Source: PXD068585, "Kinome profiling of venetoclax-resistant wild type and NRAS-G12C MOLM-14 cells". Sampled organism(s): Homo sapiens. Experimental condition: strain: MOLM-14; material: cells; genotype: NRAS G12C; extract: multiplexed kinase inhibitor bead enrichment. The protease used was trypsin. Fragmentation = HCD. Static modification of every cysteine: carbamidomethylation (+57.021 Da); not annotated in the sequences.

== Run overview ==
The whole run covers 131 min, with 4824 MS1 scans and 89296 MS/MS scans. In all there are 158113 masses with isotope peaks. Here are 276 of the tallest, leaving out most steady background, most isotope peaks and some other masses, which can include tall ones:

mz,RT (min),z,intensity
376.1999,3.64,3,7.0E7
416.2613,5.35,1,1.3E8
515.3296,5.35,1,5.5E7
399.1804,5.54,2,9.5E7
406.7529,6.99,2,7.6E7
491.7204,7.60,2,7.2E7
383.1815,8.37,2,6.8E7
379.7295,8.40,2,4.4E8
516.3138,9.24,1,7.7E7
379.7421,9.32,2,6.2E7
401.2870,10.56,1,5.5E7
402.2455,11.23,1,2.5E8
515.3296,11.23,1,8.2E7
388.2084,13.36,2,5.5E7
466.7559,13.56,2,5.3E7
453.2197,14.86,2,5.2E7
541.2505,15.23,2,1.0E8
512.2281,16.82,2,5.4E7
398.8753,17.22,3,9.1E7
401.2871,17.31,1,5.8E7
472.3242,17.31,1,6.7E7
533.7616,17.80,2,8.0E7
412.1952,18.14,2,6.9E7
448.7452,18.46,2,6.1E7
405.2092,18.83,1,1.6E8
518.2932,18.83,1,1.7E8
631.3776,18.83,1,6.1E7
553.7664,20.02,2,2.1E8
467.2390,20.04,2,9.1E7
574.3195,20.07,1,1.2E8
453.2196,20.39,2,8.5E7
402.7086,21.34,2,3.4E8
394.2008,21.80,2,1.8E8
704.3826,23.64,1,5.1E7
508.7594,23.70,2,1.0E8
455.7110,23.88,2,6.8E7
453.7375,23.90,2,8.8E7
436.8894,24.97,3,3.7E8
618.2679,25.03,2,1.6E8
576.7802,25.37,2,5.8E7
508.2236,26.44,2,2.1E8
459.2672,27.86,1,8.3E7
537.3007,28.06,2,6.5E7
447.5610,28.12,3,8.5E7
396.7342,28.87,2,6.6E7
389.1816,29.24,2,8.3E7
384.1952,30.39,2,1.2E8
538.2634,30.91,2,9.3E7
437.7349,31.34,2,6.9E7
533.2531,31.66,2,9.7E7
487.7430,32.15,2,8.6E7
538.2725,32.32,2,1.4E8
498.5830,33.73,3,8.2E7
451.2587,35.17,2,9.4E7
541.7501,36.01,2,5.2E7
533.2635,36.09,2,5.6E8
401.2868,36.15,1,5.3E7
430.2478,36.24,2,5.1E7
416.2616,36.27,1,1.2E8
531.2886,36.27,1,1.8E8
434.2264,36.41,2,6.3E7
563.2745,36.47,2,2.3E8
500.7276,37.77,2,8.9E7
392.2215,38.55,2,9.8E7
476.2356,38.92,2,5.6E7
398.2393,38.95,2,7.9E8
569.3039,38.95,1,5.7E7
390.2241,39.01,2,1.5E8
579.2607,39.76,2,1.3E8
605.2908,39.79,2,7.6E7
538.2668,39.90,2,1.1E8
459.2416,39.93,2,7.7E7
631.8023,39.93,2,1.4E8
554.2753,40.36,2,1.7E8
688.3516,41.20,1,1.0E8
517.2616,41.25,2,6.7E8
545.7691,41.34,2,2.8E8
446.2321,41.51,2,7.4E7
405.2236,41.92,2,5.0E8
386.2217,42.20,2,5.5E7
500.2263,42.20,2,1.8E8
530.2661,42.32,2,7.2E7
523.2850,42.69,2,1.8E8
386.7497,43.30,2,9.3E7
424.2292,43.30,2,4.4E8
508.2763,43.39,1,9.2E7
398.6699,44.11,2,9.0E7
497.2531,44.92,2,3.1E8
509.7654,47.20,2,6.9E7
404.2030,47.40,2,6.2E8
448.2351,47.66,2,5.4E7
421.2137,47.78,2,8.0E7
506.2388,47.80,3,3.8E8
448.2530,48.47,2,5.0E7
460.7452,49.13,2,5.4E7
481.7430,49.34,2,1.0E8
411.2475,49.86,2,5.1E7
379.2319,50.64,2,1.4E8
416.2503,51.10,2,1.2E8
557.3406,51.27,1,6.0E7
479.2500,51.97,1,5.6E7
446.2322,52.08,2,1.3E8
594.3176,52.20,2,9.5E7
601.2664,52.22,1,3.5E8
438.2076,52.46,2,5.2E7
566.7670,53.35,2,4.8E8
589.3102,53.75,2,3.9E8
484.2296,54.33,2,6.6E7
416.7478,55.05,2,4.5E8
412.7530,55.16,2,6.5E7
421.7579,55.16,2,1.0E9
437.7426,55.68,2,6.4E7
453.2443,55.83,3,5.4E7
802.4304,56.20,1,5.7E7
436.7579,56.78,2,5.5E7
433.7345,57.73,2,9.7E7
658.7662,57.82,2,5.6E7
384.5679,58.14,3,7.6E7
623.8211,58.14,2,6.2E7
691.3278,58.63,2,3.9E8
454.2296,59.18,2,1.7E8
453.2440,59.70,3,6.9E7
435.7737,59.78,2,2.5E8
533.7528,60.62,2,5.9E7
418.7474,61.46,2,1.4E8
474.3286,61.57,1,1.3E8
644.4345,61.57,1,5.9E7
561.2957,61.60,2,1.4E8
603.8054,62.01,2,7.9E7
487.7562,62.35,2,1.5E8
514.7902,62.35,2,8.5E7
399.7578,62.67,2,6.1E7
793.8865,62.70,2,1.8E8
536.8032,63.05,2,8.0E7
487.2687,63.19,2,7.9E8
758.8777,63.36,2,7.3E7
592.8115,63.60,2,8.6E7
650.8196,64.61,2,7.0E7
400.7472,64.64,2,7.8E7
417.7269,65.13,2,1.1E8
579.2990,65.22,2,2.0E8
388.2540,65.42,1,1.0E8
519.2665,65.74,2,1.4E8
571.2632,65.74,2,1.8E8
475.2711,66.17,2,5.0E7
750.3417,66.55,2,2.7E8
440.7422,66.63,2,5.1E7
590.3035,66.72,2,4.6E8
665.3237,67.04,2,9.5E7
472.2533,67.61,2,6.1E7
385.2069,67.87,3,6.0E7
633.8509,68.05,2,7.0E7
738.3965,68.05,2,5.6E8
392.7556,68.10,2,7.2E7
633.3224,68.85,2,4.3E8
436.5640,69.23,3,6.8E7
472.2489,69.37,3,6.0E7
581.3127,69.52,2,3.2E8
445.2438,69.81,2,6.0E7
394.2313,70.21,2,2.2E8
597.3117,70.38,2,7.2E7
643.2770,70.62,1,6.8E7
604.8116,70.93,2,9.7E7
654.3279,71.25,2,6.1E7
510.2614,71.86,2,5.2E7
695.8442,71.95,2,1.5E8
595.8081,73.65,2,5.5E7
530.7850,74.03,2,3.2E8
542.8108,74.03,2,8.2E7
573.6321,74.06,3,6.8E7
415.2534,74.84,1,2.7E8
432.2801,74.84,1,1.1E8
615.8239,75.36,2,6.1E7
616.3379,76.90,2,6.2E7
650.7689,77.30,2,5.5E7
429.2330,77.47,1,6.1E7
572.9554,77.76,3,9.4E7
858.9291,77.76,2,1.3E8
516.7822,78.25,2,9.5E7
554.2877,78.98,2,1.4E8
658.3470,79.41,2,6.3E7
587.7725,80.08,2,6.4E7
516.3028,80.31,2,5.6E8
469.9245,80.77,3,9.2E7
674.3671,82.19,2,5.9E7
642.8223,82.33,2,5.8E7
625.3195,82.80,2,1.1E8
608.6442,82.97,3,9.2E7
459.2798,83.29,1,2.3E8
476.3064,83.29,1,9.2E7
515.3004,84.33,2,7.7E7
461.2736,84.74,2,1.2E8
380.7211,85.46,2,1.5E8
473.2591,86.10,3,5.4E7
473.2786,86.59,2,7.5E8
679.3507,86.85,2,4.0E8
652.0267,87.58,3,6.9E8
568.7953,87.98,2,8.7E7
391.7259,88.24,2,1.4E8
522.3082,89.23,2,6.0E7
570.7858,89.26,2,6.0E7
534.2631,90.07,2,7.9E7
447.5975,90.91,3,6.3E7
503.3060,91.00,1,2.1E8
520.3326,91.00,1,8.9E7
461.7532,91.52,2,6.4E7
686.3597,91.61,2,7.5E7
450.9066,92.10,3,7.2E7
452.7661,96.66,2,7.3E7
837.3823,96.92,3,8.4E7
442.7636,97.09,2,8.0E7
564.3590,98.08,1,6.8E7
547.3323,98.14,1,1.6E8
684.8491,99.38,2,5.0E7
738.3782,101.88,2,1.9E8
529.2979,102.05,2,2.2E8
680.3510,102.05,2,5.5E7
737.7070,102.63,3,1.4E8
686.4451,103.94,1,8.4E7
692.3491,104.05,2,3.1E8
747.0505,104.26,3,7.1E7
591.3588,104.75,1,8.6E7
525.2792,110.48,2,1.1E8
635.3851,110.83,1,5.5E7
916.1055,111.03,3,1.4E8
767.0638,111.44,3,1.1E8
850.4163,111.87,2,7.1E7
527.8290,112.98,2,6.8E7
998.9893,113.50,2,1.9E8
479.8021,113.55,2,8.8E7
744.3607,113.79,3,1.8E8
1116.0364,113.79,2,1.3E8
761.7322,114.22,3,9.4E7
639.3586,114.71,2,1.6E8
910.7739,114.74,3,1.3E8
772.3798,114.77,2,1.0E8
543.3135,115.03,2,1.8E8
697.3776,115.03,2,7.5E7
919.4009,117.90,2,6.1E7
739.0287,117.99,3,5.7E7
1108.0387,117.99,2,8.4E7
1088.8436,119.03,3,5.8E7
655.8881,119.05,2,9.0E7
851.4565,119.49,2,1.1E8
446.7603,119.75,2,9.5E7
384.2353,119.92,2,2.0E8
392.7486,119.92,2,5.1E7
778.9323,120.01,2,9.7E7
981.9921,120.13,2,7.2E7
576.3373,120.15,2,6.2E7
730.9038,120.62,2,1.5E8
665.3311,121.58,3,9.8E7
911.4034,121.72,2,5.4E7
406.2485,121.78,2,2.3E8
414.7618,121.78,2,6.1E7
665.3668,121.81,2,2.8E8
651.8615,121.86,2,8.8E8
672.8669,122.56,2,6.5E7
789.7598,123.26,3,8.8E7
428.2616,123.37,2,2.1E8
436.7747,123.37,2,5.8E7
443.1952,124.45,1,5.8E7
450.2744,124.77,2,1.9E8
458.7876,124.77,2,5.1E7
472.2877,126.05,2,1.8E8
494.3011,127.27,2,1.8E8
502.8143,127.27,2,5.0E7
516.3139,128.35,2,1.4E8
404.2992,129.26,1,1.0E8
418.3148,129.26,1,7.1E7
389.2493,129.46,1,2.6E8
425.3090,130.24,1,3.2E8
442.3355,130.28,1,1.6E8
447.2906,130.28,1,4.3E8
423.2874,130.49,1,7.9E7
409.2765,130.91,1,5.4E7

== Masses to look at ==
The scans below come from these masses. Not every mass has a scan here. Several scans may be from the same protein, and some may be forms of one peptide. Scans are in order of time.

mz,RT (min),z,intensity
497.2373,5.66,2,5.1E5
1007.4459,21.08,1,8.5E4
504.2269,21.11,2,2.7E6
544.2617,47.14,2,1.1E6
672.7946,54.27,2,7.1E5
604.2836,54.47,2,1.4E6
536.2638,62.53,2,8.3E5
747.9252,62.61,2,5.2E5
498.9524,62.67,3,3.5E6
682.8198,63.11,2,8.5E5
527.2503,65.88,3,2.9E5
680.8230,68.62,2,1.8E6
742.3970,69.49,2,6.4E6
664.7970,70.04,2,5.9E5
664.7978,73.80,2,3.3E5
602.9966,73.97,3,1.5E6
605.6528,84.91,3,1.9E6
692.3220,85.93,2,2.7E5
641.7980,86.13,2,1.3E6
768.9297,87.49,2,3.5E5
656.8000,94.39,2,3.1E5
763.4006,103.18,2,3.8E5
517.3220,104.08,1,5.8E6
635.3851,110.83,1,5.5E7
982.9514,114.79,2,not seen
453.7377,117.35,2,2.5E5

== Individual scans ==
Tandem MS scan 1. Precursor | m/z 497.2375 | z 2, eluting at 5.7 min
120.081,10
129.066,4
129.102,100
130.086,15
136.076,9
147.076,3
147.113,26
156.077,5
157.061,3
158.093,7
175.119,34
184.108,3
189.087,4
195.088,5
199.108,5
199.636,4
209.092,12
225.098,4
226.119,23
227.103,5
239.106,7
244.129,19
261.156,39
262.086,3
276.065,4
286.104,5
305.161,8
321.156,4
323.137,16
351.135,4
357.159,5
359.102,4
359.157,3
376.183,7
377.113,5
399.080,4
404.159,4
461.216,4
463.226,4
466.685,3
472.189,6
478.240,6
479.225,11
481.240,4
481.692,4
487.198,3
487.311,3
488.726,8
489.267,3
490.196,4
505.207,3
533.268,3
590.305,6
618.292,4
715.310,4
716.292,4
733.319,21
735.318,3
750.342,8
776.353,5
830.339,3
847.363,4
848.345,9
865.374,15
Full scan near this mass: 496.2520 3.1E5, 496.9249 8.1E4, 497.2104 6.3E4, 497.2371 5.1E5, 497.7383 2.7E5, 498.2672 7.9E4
Match: KDCTLDNK
Match probability: 99%
Other contenders: none close
Peak identities: y1-H2O at 129.102; y1-NH3 at 130.086; y1 at 147.113; b2-H2O at 226.119; b2-NH3 at 227.103; b2 at 244.129; y2 at 261.156; int(CT) at 262.086; int(DC) at 276.065; int(DCT-H2O) at 359.102; y3-NH3 at 359.157; y3 at 376.183; int(DCT) at 377.113; b3 at 404.159; b4-H2O at 487.198; prec-NH3 2+ at 488.726; y4 at 489.267; int(DCTL) at 490.196; b4 at 505.207; b5 at 618.292; b6-H2O at 715.310; b6-NH3 at 716.292; b6 at 733.319; y6 at 750.342; b7-NH3 at 830.339; b7 at 847.363; y7-NH3 at 848.345; y7 at 865.374

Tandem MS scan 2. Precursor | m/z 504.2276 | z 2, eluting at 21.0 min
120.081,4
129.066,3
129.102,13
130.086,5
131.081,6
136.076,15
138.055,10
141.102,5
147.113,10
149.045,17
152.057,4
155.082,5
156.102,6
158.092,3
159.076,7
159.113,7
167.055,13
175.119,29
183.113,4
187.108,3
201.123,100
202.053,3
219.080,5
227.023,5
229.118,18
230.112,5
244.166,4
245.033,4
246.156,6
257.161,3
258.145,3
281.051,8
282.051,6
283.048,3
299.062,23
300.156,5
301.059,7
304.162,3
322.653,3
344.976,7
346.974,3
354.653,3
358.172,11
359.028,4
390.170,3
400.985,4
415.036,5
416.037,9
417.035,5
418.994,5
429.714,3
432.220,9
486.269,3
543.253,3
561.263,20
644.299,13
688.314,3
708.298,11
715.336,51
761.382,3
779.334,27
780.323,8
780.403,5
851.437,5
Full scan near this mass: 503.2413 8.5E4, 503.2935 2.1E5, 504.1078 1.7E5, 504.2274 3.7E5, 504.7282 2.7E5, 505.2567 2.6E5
Match: DIAM[+15.9949]EQER
Match probability: 99%
Other contenders: none close
Peak identities: y1-NH3 at 158.092; y1 at 175.119; a2 at 201.123; b2 at 229.118; b3 at 300.156; y2 at 304.162; y5-CH4SO 2+ at 322.653; y5 2+ at 354.653; y6-CH4SO 2+ at 358.172; y6 2+ at 390.170; y3 at 432.220; y4-H2O at 543.253; y4 at 561.263; y5-CH4SO at 644.299; y5 at 708.298; y6-CH4SO at 715.336; y6 at 779.334

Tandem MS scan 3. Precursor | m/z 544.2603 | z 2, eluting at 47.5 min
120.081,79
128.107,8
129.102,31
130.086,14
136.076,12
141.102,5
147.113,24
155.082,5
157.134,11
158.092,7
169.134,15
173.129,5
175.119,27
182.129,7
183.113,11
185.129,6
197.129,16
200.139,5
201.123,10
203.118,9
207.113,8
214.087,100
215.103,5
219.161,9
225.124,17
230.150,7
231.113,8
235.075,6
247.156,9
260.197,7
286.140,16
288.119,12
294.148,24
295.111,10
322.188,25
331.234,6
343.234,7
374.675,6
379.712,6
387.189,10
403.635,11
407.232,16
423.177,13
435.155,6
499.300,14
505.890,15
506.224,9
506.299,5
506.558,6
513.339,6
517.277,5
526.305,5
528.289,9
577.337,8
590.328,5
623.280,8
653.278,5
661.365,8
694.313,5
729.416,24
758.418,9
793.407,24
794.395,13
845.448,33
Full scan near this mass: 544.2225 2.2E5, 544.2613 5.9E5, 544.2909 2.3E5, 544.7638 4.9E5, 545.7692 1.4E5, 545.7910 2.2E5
Match: FM[+15.9949]SEAVIM[+15.9949]K
Match probability: 99%
Other contenders: none close
Peak identities: immonium F at 120.081; y1-H2O at 129.102; y1-NH3 at 130.086; y1 at 147.113; y2-CH4SO at 230.150; b2-CH4SO at 231.113; int(SEA) at 288.119; y2 at 294.148; b2 at 295.111; y3-CH4SO at 343.234; int(SEAV) at 387.189; y3 at 407.232; int(M[+15.9949]SEA) at 435.155; y4 at 506.299; y5-CH4SO at 513.339; y5 at 577.337; y7-CH4SO at 729.416; y7 at 793.407

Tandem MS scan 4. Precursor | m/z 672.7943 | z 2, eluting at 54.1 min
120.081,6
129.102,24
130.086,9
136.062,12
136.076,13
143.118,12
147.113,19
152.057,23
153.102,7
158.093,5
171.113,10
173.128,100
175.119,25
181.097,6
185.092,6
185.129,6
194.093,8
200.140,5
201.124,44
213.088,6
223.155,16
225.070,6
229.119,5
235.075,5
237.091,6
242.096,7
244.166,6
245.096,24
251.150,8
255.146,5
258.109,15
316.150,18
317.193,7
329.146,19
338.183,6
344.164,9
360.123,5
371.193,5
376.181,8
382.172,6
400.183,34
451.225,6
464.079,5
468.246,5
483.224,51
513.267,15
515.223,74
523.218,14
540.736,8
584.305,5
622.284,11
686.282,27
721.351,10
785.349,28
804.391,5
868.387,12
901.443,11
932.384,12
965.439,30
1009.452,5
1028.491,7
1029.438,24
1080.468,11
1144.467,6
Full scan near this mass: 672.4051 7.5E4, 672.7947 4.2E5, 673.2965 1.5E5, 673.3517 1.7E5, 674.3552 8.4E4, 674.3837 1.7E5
Match: SLDPM[+15.9949]VYM[+15.9949]NDK
Match probability: 99%
Other contenders: none close
Peak identities: y1-H2O at 129.102; y1-NH3 at 130.086; immonium Y at 136.076; y1 at 147.113; a2 at 173.128; int(DP-CO) at 185.092; b2 at 201.124; int(DP) at 213.088; int(LD) at 229.119; int(PM[+15.9949]) at 245.096; b3 at 316.150; int(PM[+15.9949]V) at 344.164; int(DPM[+15.9949]) at 360.123; y3 at 376.181; y8-CH4SO 2+ at 483.224; y8 2+ at 515.223; y4 at 523.218; y5-CH4SO at 622.284; y5 at 686.282; y6-CH4SO at 721.351; y6 at 785.349; y7-CH4SO at 868.387; y7 at 932.384; y8-CH4SO at 965.439; y8 at 1029.438; y9-CH4SO at 1080.468; y9 at 1144.467

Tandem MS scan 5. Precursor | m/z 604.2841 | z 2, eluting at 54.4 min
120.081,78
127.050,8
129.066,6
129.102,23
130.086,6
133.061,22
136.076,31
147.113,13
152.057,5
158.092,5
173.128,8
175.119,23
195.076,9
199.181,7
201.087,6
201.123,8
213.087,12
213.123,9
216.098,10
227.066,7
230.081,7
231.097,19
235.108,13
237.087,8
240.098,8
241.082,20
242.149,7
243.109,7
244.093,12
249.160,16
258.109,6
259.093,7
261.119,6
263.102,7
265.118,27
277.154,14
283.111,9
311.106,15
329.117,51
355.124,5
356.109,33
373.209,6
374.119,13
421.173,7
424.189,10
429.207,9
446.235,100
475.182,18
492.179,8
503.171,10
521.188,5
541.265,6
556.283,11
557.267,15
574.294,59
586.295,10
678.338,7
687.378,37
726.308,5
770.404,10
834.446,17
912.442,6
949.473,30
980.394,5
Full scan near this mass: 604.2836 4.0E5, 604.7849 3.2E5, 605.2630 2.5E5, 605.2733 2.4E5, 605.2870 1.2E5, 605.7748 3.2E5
Match: EEDFIQPSSR
Match probability: 99%
Other contenders: none close
Peak identities: immonium F at 120.081; y1-NH3 at 158.092; y1 at 175.119; a2 at 231.097; int(DF-CO) at 235.108; b2-H2O at 241.082; int(IQ) at 242.149; b2 at 259.093; int(DF) at 263.102; b3-H2O at 356.109; b3 at 374.119; y4-NH3 at 429.207; y4 at 446.235; b4 at 521.188; y5-H2O at 556.283; y5-NH3 at 557.267; y5 at 574.294; y6 at 687.378; y7 at 834.446; y8 at 949.473

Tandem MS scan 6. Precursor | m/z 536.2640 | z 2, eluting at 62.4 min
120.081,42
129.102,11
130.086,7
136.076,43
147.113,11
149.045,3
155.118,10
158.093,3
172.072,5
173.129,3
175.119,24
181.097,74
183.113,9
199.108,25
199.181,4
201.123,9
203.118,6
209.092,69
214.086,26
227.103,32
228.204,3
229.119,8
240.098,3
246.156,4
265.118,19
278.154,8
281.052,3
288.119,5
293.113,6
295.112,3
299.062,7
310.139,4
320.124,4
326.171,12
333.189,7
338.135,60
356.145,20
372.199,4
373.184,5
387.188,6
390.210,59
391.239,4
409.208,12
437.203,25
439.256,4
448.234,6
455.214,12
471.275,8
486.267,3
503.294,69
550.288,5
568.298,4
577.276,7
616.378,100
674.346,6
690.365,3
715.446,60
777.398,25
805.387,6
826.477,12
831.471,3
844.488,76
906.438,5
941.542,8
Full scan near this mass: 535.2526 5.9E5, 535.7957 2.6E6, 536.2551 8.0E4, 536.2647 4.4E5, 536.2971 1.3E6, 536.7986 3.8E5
Relative to scan 3, this peptide measures about 15.99 Da lighter. The peaks in common include scan 3's b2 and y1. Moved by the same mass: that scan's y2 to 278.154, y3 to 391.239.
Match: FM[+15.9949]SEAVIMK
Match probability: 90%
Other contenders: none close
Peak identities: immonium F at 120.081; y1-H2O at 129.102; y1-NH3 at 130.086; y1 at 147.113; y2 at 278.154; b2 at 295.112; y3 at 391.239; y8-H2O at 906.438

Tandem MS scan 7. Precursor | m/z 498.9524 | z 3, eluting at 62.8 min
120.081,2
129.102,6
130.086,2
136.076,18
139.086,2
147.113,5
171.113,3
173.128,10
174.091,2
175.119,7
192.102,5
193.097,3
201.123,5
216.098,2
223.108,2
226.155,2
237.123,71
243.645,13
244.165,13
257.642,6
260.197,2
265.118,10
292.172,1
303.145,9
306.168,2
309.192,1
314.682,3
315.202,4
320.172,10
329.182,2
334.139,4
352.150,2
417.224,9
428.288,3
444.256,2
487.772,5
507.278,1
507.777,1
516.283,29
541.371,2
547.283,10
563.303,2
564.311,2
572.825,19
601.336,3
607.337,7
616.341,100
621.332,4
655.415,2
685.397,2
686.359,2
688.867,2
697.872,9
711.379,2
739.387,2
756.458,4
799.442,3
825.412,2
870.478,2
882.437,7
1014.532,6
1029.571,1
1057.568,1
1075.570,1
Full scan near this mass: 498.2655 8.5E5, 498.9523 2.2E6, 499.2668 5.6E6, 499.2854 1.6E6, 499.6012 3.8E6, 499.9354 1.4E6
Match: YRPPPQTNLLAPK
Match probability: 99%
Other contenders: none close
Peak identities: y1-H2O at 129.102; y1-NH3 at 130.086; immonium Y at 136.076; y1 at 147.113; y2-H2O at 226.155; y2 at 244.165; b4 2+ at 257.642; b2-NH3 at 303.145; b5 2+ at 306.168; y3 at 315.202; b2 at 320.172; b3 at 417.224; y4 at 428.288; y5 at 541.371; y6 at 655.415; b6 at 739.387; y7 at 756.458

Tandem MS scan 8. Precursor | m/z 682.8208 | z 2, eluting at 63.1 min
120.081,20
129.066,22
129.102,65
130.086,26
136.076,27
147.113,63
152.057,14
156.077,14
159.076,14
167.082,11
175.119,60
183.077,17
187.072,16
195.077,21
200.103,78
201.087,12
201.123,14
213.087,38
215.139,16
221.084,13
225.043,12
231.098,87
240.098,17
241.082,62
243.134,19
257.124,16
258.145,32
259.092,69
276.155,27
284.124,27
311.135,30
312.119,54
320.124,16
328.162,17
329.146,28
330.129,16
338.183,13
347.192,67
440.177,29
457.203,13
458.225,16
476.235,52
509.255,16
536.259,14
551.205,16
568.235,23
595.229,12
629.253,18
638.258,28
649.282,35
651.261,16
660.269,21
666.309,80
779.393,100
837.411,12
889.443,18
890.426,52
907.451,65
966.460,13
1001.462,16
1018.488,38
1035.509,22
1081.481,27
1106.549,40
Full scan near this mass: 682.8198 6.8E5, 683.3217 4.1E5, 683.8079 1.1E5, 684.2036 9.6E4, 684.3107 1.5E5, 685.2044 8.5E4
Match: EEAQQLW[+3.9949]EAEK
Match probability: 90%
Other contenders: none close
Peak identities: y1-H2O at 129.102; y1-NH3 at 130.086; y1 at 147.113; int(EA-H2O) at 183.077; int(AQ) at 200.103; int(EA) at 201.087; a2 at 231.098; b2-H2O at 241.082; int(QQ) at 257.124; y2-H2O at 258.145; b2 at 259.092; y2 at 276.155; int(EAQ-H2O) at 311.135; b3-H2O at 312.119; int(W[+3.9949]E) at 320.124; int(AQQ) at 328.162; int(EAQ) at 329.146; b3 at 330.129; y3 at 347.192; b4-H2O at 440.177; int(EAQQ) at 457.203; y4-H2O at 458.225; y4 at 476.235; y8-H2O 2+ at 509.255; b5-H2O at 568.235; y5-NH3 at 649.282; y5 at 666.309; y6 at 779.393; y7-H2O at 889.443; y7-NH3 at 890.426; y7 at 907.451; y8-NH3 at 1018.488; y8 at 1035.509; y9 at 1106.549

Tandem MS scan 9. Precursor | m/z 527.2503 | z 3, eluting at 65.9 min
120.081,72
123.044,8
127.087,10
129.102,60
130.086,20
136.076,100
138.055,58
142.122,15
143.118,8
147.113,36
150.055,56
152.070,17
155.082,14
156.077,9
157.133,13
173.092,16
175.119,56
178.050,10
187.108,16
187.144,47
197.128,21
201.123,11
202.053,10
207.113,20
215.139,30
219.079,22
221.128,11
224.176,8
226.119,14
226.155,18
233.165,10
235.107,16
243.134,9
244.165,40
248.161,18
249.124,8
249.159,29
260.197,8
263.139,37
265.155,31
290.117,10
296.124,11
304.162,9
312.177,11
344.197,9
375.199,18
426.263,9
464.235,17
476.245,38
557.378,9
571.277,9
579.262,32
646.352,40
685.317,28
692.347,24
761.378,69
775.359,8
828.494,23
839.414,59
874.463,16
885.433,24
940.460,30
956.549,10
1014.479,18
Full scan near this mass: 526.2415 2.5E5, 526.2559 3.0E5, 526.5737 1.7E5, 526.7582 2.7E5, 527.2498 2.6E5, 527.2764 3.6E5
Match: AM[+15.9949]AYLESINCVHR
Match probability: 99%
Other contenders: none close
Peak identities: immonium Y at 136.076; b2-CH4SO at 155.082; y1 at 175.119; b2 at 219.079; b3-CH4SO at 226.119; b3 at 290.117; y2 at 312.177; y4 at 571.277; y5 at 685.317; y7 at 885.433; y8 at 1014.479
Probably mixed in: ITFIDSETK, 2+, precursor 527.28. Ions: y1 at 147.113; b2 at 215.139; y2 at 248.161; y4 at 464.235; y5 at 579.262; y6 at 692.347; y7 at 839.414; y8 at 940.460

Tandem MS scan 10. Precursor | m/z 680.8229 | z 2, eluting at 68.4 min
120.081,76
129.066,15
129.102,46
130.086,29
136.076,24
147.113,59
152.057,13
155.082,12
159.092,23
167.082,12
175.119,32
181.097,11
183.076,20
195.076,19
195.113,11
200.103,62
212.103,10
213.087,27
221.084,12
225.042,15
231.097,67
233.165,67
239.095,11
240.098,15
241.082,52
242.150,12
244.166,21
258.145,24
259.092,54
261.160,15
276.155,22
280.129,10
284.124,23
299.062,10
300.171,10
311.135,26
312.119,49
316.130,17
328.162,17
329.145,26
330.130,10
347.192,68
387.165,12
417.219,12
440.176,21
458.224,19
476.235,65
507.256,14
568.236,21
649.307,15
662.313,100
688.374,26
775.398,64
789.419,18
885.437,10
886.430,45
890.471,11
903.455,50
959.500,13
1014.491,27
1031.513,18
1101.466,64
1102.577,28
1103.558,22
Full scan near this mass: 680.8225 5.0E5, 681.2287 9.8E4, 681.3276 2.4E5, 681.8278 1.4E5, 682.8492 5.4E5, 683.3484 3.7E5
Relative to scan 8, this peptide measures about 4.00 Da lighter. Recurring here: that scan's b2, b3, y1, y2, y3 and y4. Shifted by that mass: that scan's y5 to 662.313, y6 to 775.398, y7 to 903.455, y8 to 1031.513.
Match: EEAQQLWEAEK
Match probability: 99%
Other contenders: none close
Peak identities: y1-H2O at 129.102; y1-NH3 at 130.086; y1 at 147.113; immonium W at 159.092; int(AQ) at 200.103; a2 at 231.097; b2-H2O at 241.082; int(QL) at 242.150; y2-H2O at 258.145; b2 at 259.092; y2 at 276.155; int(LW) at 300.171; int(EAQ-H2O) at 311.135; b3-H2O at 312.119; int(WE) at 316.130; int(AQQ) at 328.162; int(EAQ) at 329.145; b3 at 330.130; y3 at 347.192; int(WEA) at 387.165; b4-H2O at 440.176; y4-H2O at 458.224; y4 at 476.235; y8-H2O 2+ at 507.256; b5-H2O at 568.236; y5 at 662.313; y6 at 775.398; y7-H2O at 885.437; y7-NH3 at 886.430; y7 at 903.455; y8-NH3 at 1014.491; y8 at 1031.513

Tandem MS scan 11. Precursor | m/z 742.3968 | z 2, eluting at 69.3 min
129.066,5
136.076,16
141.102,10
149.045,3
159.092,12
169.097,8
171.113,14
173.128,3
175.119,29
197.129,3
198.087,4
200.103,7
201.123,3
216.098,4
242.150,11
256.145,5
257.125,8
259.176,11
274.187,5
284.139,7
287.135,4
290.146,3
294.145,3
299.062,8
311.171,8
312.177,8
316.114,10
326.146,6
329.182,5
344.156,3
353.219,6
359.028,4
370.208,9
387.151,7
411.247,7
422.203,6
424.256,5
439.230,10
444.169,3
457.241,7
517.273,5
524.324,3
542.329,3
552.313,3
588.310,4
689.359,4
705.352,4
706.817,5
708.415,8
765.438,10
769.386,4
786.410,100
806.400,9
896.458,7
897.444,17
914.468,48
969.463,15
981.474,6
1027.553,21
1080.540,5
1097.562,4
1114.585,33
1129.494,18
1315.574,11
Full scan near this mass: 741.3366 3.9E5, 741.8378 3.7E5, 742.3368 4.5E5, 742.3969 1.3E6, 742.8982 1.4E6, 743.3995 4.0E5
Match: LGAQSIQPTANLDR
Match probability: 99%
Other contenders: none close
Peak identities: int(GA) at 129.066; b2 at 171.113; int(SI-CO) at 173.128; y1 at 175.119; int(QS-H2O) at 198.087; int(AQ) at 200.103; int(SI) at 201.123; int(QS) at 216.098; b3 at 242.150; int(GAQ) at 257.125; int(AQS) at 287.135; y2 at 290.146; int(QSI-H2O) at 311.171; int(QSI) at 329.182; int(GAQS) at 344.156; b4 at 370.208; b5-H2O at 439.230; b5 at 457.241; y4 at 517.273; b6-H2O at 552.313; y5 at 588.310; y6 at 689.359; y7-NH3 at 769.386; y7 at 786.410; y8-H2O at 896.458; y8-NH3 at 897.444; y8 at 914.468; y9 at 1027.553; y10-NH3 at 1097.562; y10 at 1114.585

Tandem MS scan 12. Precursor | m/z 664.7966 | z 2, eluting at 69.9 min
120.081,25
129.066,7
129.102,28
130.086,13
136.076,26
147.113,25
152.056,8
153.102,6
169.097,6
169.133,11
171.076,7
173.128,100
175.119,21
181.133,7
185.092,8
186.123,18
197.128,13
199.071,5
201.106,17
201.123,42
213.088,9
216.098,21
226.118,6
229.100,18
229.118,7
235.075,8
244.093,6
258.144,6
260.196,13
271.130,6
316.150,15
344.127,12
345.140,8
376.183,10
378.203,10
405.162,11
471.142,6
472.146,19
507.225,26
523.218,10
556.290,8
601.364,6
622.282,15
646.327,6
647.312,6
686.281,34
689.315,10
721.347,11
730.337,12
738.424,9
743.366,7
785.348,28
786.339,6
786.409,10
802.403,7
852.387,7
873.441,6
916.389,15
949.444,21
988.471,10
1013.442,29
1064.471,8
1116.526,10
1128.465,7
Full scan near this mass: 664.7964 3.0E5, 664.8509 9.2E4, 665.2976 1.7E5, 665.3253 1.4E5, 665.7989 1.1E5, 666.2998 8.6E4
Compared with scan 4, the neutral mass is about 16.00 Da lighter. Shared peaks include that scan's b2, b3, y1, y3, y4, y5 and y6. Shifted by that mass, divided by the ion's charge: that scan's y7 to 916.389, y8 to 1013.442, y8 2+ to 507.225, y9 to 1128.465.
Match: SLDPMVYM[+15.9949]NDK
Match probability: 99%
Other contenders: none close
Peak identities: y1-H2O at 129.102; y1-NH3 at 130.086; immonium Y at 136.076; y1 at 147.113; a2 at 173.128; int(DP-CO) at 185.092; int(PM-CO) at 201.106; b2 at 201.123; int(DP) at 213.088; int(PM) at 229.100; int(LD) at 229.118; b3 at 316.150; int(DPM) at 344.127; y3 at 376.183; y8 2+ at 507.225; y4 at 523.218; y5-CH4SO at 622.282; y5 at 686.281; y6-CH4SO at 721.347; y6 at 785.348; y7-CH4SO at 852.387; y7 at 916.389; y8-CH4SO at 949.444; y8 at 1013.442; y9-CH4SO at 1064.471; y9 at 1128.465

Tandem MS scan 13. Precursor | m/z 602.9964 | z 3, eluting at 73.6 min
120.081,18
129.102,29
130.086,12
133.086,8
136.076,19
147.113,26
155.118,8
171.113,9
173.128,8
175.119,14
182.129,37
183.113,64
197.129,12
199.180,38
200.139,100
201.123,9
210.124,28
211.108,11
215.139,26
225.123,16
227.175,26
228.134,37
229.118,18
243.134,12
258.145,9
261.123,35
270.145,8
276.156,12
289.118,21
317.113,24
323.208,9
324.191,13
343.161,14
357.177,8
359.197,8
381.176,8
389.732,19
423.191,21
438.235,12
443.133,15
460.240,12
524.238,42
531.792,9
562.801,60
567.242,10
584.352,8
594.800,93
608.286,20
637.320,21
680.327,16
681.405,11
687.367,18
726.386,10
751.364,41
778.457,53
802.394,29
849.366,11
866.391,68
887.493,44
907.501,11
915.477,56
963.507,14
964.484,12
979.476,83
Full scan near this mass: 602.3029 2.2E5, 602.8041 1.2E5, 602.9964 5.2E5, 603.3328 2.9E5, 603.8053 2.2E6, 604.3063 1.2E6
Match: ILEPTAFQEPPPKPSR
Match probability: 90%
Other contenders: none close
Peak identities: immonium F at 120.081; y1 at 175.119; a2 at 199.180; b2 at 227.175; y7 2+ at 389.732; y5 at 584.352; y6 at 681.405; y13 2+ at 726.386; y7 at 778.457; y8 at 907.501

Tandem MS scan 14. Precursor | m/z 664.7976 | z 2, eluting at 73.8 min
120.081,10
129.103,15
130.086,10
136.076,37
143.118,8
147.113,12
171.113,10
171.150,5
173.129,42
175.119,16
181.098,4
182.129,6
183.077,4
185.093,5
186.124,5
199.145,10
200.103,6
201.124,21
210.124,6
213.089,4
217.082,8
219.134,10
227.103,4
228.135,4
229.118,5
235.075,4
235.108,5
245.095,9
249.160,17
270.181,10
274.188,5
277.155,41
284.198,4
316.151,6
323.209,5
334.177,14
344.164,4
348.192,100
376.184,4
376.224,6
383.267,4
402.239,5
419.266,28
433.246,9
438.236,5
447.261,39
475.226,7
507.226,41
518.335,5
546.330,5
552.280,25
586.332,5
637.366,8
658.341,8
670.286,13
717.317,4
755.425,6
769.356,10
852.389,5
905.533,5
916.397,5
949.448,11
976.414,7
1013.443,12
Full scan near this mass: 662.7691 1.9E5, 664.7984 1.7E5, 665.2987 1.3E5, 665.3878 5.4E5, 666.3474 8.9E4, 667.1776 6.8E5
Same precursor as scan 12, but 4 min later. A modification may sit on another residue here, which would move the fragments between the two sites. Shared peaks include scan 12's b2, b3, y1, y3, y7 and y8.
Match: SLDPM[+15.9949]VYMNDK
Match probability: 99%
Other contenders: none close
Peak identities: y1-H2O at 129.103; y1-NH3 at 130.086; immonium Y at 136.076; y1 at 147.113; a2 at 173.129; b2 at 201.124; b3 at 316.151; int(PM[+15.9949]V) at 344.164; y3 at 376.184; y4 at 507.226; y5 at 670.286; y6 at 769.356; y7-CH4SO at 852.389; y7 at 916.397; y8-CH4SO at 949.448; y8 at 1013.443

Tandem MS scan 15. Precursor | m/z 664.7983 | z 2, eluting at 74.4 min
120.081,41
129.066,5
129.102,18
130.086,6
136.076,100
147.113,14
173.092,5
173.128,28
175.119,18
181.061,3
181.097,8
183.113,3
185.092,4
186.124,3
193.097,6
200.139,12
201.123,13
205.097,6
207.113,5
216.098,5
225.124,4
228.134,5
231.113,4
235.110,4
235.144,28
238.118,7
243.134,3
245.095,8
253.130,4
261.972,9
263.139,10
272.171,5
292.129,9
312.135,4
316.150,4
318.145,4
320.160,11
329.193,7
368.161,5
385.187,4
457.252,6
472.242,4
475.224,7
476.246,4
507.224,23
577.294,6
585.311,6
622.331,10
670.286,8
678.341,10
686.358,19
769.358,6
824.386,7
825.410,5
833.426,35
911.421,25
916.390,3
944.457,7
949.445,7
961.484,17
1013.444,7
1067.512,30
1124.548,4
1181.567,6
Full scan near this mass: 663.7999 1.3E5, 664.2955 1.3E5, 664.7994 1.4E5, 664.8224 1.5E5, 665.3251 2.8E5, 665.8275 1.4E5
The same precursor as scan 14. The peaks in common include scan 14's b2, b3, y1, y4, y5, y6, y7 and y8.
Match: SLDPM[+15.9949]VYMNDK
Match probability: 99%
Other contenders: none close
Peak identities: y1-H2O at 129.102; y1-NH3 at 130.086; immonium Y at 136.076; y1 at 147.113; a2 at 173.128; b2-H2O at 183.113; b2 at 201.123; b3 at 316.150; y4 at 507.224; y5 at 670.286; y6 at 769.358; y7 at 916.390; y8-CH4SO at 949.445; y8 at 1013.444
Probably mixed in: FGYQFTQQGPR, 2+, precursor 664.82. Ions: y1 at 175.119; b2 at 205.097; y2 at 272.171; y3 at 329.193; b3 at 368.161; y4 at 457.252; y5 at 585.311; y6 at 686.358; y7 at 833.426; y8 at 961.484; y9 at 1124.548; y10 at 1181.567

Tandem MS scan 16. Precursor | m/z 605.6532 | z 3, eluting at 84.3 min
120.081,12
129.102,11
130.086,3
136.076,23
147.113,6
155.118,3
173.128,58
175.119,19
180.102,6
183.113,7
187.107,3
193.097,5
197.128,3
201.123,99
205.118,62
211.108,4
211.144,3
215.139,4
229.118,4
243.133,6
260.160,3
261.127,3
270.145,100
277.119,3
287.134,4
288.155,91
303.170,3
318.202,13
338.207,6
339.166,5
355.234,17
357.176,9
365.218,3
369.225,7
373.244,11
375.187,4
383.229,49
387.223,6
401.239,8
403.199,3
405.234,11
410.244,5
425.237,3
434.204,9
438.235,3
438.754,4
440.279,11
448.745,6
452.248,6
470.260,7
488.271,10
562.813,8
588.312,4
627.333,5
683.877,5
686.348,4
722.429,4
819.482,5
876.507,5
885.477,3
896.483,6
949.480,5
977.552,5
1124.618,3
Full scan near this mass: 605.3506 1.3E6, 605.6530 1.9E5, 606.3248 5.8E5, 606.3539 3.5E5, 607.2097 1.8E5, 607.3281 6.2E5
Match: EVGYLEFTGPPQKPPR
Match probability: 99%
Other contenders: none close
Peak identities: immonium F at 120.081; immonium Y at 136.076; y1 at 175.119; a2 at 201.123; b2-H2O at 211.108; b2 at 229.118; y3 at 369.225; int(FTGP) at 403.199; y7 2+ at 410.244; y8 2+ at 438.754; y10 2+ at 562.813; y11 2+ at 627.333; y12 2+ at 683.877; y6 at 722.429; y7 at 819.482; y8 at 876.507; y9 at 977.552; y10 at 1124.618

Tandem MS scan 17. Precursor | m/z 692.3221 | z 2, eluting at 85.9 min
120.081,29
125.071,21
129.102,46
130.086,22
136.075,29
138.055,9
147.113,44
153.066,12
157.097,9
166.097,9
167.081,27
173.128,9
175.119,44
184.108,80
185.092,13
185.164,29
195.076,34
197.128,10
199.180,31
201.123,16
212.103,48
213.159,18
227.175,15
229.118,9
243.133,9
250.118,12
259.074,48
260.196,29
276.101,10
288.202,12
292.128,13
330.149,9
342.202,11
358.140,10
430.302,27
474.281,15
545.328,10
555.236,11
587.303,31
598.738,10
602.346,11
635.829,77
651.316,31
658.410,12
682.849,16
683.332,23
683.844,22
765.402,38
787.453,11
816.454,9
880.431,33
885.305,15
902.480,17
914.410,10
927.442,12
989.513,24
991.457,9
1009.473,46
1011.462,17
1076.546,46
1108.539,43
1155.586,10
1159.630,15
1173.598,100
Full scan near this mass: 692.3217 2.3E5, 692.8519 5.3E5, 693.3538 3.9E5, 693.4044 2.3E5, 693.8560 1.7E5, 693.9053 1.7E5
Match: QM[+15.9949]VEDYQWLR
Match probability: 99%
Other contenders: none close
Peak identities: immonium Y at 136.075; y1 at 175.119; b2-NH3 at 259.074; b2 at 276.101; y2 at 288.202; b3-NH3 at 358.140; y3 at 474.281; b5-CH4SO at 555.236; y4 at 602.346; y5 at 765.402; y6 at 880.431; y7-H2O at 991.457; y7 at 1009.473; y8 at 1108.539
Probably mixed in: NPPSSDELDGIIK, 2+, precursor 692.85. Ions: y1 at 147.113; b2 at 212.103; y2 at 260.196; y4 at 430.302; y5 at 545.328; y6 at 658.410; y7 at 787.453; y8 at 902.480; y9 at 989.513; y10 at 1076.546; y11 at 1173.598

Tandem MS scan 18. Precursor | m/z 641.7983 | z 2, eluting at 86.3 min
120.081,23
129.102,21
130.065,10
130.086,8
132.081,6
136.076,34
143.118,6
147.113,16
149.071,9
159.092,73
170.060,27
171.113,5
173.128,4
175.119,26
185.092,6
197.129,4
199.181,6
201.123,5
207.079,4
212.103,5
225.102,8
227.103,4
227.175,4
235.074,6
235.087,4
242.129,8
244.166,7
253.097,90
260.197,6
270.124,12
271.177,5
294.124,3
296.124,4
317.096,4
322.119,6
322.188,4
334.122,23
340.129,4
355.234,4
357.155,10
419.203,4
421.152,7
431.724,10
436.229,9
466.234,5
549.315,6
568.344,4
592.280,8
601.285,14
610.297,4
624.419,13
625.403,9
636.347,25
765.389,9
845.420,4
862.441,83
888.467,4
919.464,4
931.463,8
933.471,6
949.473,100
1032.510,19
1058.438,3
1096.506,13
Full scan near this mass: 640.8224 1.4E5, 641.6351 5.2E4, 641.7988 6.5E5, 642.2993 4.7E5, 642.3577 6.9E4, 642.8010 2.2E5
Match: WM[+15.9949]SPESINFR
Match probability: 99%
Other contenders: none close
Peak identities: immonium F at 120.081; immonium W at 159.092; int(SI-CO) at 173.128; y1 at 175.119; int(SP) at 185.092; int(SI) at 201.123; int(M[+15.9949]S-CO) at 207.079; int(PE) at 227.103; int(M[+15.9949]S) at 235.074; b2-CH4SO at 270.124; y2 at 322.188; b2 at 334.122; b3-CH4SO at 357.155; y3-NH3 at 419.203; b3 at 421.152; y7 2+ at 431.724; y3 at 436.229; y8-H2O 2+ at 466.234; y4 at 549.315; y5 at 636.347; y6 at 765.389; y7-NH3 at 845.420; y7 at 862.441; y8-H2O at 931.463; y8 at 949.473; y9-CH4SO at 1032.510; y9 at 1096.506

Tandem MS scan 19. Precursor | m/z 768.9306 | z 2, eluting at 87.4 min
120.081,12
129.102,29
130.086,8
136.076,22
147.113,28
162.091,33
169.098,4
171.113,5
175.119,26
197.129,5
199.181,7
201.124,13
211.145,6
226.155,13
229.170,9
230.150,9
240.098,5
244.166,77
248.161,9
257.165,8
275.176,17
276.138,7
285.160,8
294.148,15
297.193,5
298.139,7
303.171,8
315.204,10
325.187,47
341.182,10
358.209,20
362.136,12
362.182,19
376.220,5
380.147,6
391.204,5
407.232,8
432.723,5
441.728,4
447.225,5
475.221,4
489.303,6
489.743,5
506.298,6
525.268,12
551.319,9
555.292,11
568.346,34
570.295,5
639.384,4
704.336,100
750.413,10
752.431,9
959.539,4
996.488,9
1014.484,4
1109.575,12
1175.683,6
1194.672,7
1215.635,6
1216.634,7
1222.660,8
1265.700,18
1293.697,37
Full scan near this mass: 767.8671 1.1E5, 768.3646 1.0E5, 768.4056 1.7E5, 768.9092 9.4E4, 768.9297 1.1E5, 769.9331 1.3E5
Compared with scan 7, this peptide measures about 42.01 Da heavier. Shared peaks include scan 7's y1, y2 and y3. Shifted by that mass: scan 7's b2 to 362.182.
Match: [+42.0106]-YRPPPQTNLLAPK
Match probability: 70%
Other contenders: none close
Peak identities: y1-H2O at 129.102; y1-NH3 at 130.086; immonium Y at 136.076; y1 at 147.113; y2-H2O at 226.155; y2 at 244.166; y3-H2O at 297.193; y3 at 315.204; b2 at 362.182; b6 2+ at 391.204; b7-H2O 2+ at 432.723; b7 2+ at 441.728; b8-H2O 2+ at 489.743; b9 2+ at 555.292; b8 at 996.488; b9 at 1109.575; y11 at 1175.683; a10 at 1194.672; b10 at 1222.660; a11 at 1265.700; b11 at 1293.697

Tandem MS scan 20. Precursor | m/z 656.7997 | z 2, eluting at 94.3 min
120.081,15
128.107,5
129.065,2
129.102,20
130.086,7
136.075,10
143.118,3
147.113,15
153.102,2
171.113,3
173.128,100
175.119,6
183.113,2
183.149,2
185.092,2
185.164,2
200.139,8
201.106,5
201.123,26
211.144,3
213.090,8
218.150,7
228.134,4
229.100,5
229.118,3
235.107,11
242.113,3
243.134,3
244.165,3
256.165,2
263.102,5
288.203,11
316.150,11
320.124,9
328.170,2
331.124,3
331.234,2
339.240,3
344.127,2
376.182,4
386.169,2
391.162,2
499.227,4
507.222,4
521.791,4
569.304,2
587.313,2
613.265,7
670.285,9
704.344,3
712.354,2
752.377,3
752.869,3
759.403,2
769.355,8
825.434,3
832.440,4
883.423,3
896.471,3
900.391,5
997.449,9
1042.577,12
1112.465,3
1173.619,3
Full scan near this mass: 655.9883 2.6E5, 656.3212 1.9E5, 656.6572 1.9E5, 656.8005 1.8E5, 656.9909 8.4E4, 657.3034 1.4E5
Against scan 12, the neutral mass is about 15.99 Da lighter. Shared peaks include that scan's b2, b3, y1 and y3. Moved by the same mass: that scan's y4 to 507.222, y5 to 670.285, y6 to 769.355, y7 to 900.391, y8 to 997.449.
Match: SLDPMVYMNDK
Match probability: 99%
Other contenders: none close
Peak identities: y1-H2O at 129.102; y1-NH3 at 130.086; immonium Y at 136.075; y1 at 147.113; a2 at 173.128; b2-H2O at 183.113; int(PM-CO) at 201.106; b2 at 201.123; int(PM) at 229.100; int(LD) at 229.118; b3 at 316.150; int(PMV) at 328.170; int(DPM) at 344.127; y3 at 376.182; y8 2+ at 499.227; y4 at 507.222; y5 at 670.285; y6 at 769.355; y7 at 900.391; y8 at 997.449; y9 at 1112.465

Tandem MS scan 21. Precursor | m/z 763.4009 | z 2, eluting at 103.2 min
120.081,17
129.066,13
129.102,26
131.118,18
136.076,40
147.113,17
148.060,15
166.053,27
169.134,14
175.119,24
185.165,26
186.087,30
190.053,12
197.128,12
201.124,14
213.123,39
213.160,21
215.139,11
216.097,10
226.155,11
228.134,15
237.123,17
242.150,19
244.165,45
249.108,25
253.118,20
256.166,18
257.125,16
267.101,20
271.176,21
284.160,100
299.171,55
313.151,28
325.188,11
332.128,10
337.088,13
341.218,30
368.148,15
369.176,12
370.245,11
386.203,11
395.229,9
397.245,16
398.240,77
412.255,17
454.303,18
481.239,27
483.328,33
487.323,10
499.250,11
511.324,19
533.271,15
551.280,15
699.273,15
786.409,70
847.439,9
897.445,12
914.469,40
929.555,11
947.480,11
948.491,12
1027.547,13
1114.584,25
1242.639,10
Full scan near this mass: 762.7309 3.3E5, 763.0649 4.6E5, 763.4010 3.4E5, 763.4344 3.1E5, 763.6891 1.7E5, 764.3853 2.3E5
Against scan 11, the neutral mass is about 42.01 Da heavier. The peaks in common include scan 11's y1, y7, y8, y9 and y10. Shifted by that mass: that scan's b2 to 213.123, b3 to 284.160, b5 to 499.250.
Match: [+42.0106]-LGAQSIQPTANLDR
Match probability: 85%
Other contenders: none close
Peak identities: y1 at 175.119; b2 at 213.123; a3 at 256.166; int(GAQ) at 257.125; b3 at 284.160; int(ANL) at 299.171; y3-NH3 at 386.203; b5-H2O at 481.239; b5 at 499.250; y7 at 786.409; y8-NH3 at 897.445; y8 at 914.469; y9 at 1027.547; y10 at 1114.584; y11 at 1242.639

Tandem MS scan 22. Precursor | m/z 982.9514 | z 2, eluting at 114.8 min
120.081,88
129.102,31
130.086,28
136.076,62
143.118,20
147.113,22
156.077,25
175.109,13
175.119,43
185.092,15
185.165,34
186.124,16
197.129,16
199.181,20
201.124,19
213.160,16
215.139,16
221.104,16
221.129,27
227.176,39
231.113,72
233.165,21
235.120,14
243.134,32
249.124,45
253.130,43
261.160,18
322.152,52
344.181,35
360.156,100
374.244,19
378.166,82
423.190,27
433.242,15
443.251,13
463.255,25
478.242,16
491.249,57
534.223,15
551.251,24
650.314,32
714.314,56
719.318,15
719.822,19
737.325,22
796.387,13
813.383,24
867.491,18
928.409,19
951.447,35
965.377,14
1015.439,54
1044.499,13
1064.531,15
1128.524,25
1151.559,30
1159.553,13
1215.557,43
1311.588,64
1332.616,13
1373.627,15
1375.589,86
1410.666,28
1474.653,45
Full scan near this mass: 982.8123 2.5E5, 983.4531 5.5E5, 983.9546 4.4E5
Match: FTELVCSLSDVYQM[+15.9949]EK
Match probability: 99%
Other contenders: none close
Peak identities: immonium F at 120.081; y1-H2O at 129.102; y1-NH3 at 130.086; immonium Y at 136.076; y1 at 147.113; int(LV-CO) at 185.165; int(SL) at 201.124; int(LV) at 213.160; int(EL-CO) at 215.139; a2 at 221.129; b2-H2O at 231.113; int(EL) at 243.134; b2 at 249.124; int(TEL) at 344.181; b3-H2O at 360.156; b3 at 378.166; y3 at 423.190; int(TELV) at 443.251; a4 at 463.255; b4 at 491.249; y4-NH3 at 534.223; y4 at 551.251; y5-CH4SO at 650.314; y5 at 714.314; y6 at 813.383; y7 at 928.409; y8-CH4SO at 951.447; y8 at 1015.439; y9-CH4SO at 1064.531; y9 at 1128.524; y10-CH4SO at 1151.559; y10 at 1215.557; y11-CH4SO at 1311.588; y11 at 1375.589; y12-CH4SO at 1410.666; y12 at 1474.653

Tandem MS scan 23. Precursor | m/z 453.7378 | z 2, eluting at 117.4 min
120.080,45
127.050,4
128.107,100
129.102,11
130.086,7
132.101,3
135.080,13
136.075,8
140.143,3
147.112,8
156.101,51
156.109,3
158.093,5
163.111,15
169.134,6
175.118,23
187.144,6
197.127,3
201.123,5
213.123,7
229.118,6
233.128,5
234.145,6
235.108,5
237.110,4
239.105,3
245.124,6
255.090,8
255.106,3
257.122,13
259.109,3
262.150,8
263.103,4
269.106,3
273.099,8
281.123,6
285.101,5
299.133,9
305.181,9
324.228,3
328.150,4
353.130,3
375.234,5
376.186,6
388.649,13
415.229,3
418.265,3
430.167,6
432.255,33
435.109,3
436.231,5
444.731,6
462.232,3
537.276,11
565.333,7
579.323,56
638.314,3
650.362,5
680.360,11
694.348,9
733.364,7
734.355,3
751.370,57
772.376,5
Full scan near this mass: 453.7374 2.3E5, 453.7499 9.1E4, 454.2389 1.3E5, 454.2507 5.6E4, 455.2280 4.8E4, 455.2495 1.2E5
Match: [+42.0106]-LGDFGLSR
Match probability: 90%
Other contenders: none close
Peak identities: immonium F at 120.080; a1 at 128.107; b1 at 156.101; y1-NH3 at 158.093; y1 at 175.118; int(LS) at 201.123; b2 at 213.123; int(DF-CO) at 235.108; y2-NH3 at 245.124; y2 at 262.150; int(DF) at 263.103; b3 at 328.150; y3 at 375.234; y7 2+ at 376.186; y4-NH3 at 415.229; y4 at 432.255; prec-H2O 2+ at 444.731; y5 at 579.323; y6 at 694.348; y7-H2O at 733.364; y7 at 751.370

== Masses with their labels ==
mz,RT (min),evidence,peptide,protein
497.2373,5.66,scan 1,KDCTLDNK,PTK2B
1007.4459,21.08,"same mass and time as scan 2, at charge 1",DIAM[+15.9949]EQER,PTK2B
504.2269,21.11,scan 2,DIAM[+15.9949]EQER,PTK2B
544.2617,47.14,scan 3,FM[+15.9949]SEAVIM[+15.9949]K,PTK2B
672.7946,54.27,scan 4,SLDPM[+15.9949]VYM[+15.9949]NDK,PTK2B
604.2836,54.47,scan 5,EEDFIQPSSR,PTK2B
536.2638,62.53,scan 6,FM[+15.9949]SEAVIMK,PTK2B
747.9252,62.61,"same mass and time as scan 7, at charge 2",YRPPPQTNLLAPK,PTK2B
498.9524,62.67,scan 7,YRPPPQTNLLAPK,PTK2B
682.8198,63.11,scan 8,EEAQQLW[+3.9949]EAEK,PTK2B
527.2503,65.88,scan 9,AM[+15.9949]AYLESINCVHR,PTK2B
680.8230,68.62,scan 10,EEAQQLWEAEK,PTK2B
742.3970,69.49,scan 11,LGAQSIQPTANLDR,PTK2B
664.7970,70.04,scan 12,SLDPMVYM[+15.9949]NDK,PTK2B
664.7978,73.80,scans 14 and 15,SLDPM[+15.9949]VYMNDK,PTK2B
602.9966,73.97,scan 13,ILEPTAFQEPPPKPSR,PTK2B
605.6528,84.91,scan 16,EVGYLEFTGPPQKPPR,PTK2B
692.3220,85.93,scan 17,QM[+15.9949]VEDYQWLR,PTK2B
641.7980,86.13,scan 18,WM[+15.9949]SPESINFR,PTK2B
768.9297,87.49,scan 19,[+42.0106]-YRPPPQTNLLAPK (uncertain),"PTK2B, if the peptide is right"
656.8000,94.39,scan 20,SLDPMVYMNDK,PTK2B
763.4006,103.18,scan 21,[+42.0106]-LGAQSIQPTANLDR,PTK2B
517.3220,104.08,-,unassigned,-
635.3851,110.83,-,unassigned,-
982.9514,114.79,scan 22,FTELVCSLSDVYQM[+15.9949]EK,PTK2B
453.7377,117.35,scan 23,[+42.0106]-LGDFGLSR,PTK2B (or a close relative)

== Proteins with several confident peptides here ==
- Scans 1, 2, 3, 4, 5, 6, 7, 8, 9, 10, 11, 12, 13, 14, 15, 16, 17, 18, 20, 21, 22 and 23: 15 peptides of Protein-tyrosine kinase 2-beta (PTK2B, Q14289). These scans cover residues 461-468, 471-479, 536-548, 565-572, 591-600, 672-695, 704-719, 722-734, 781-801, 814-823, 828-838 and 846-875 of its 1009 residues. 1 of the peptides could also come from a close relative. Scan 19 may belong here too.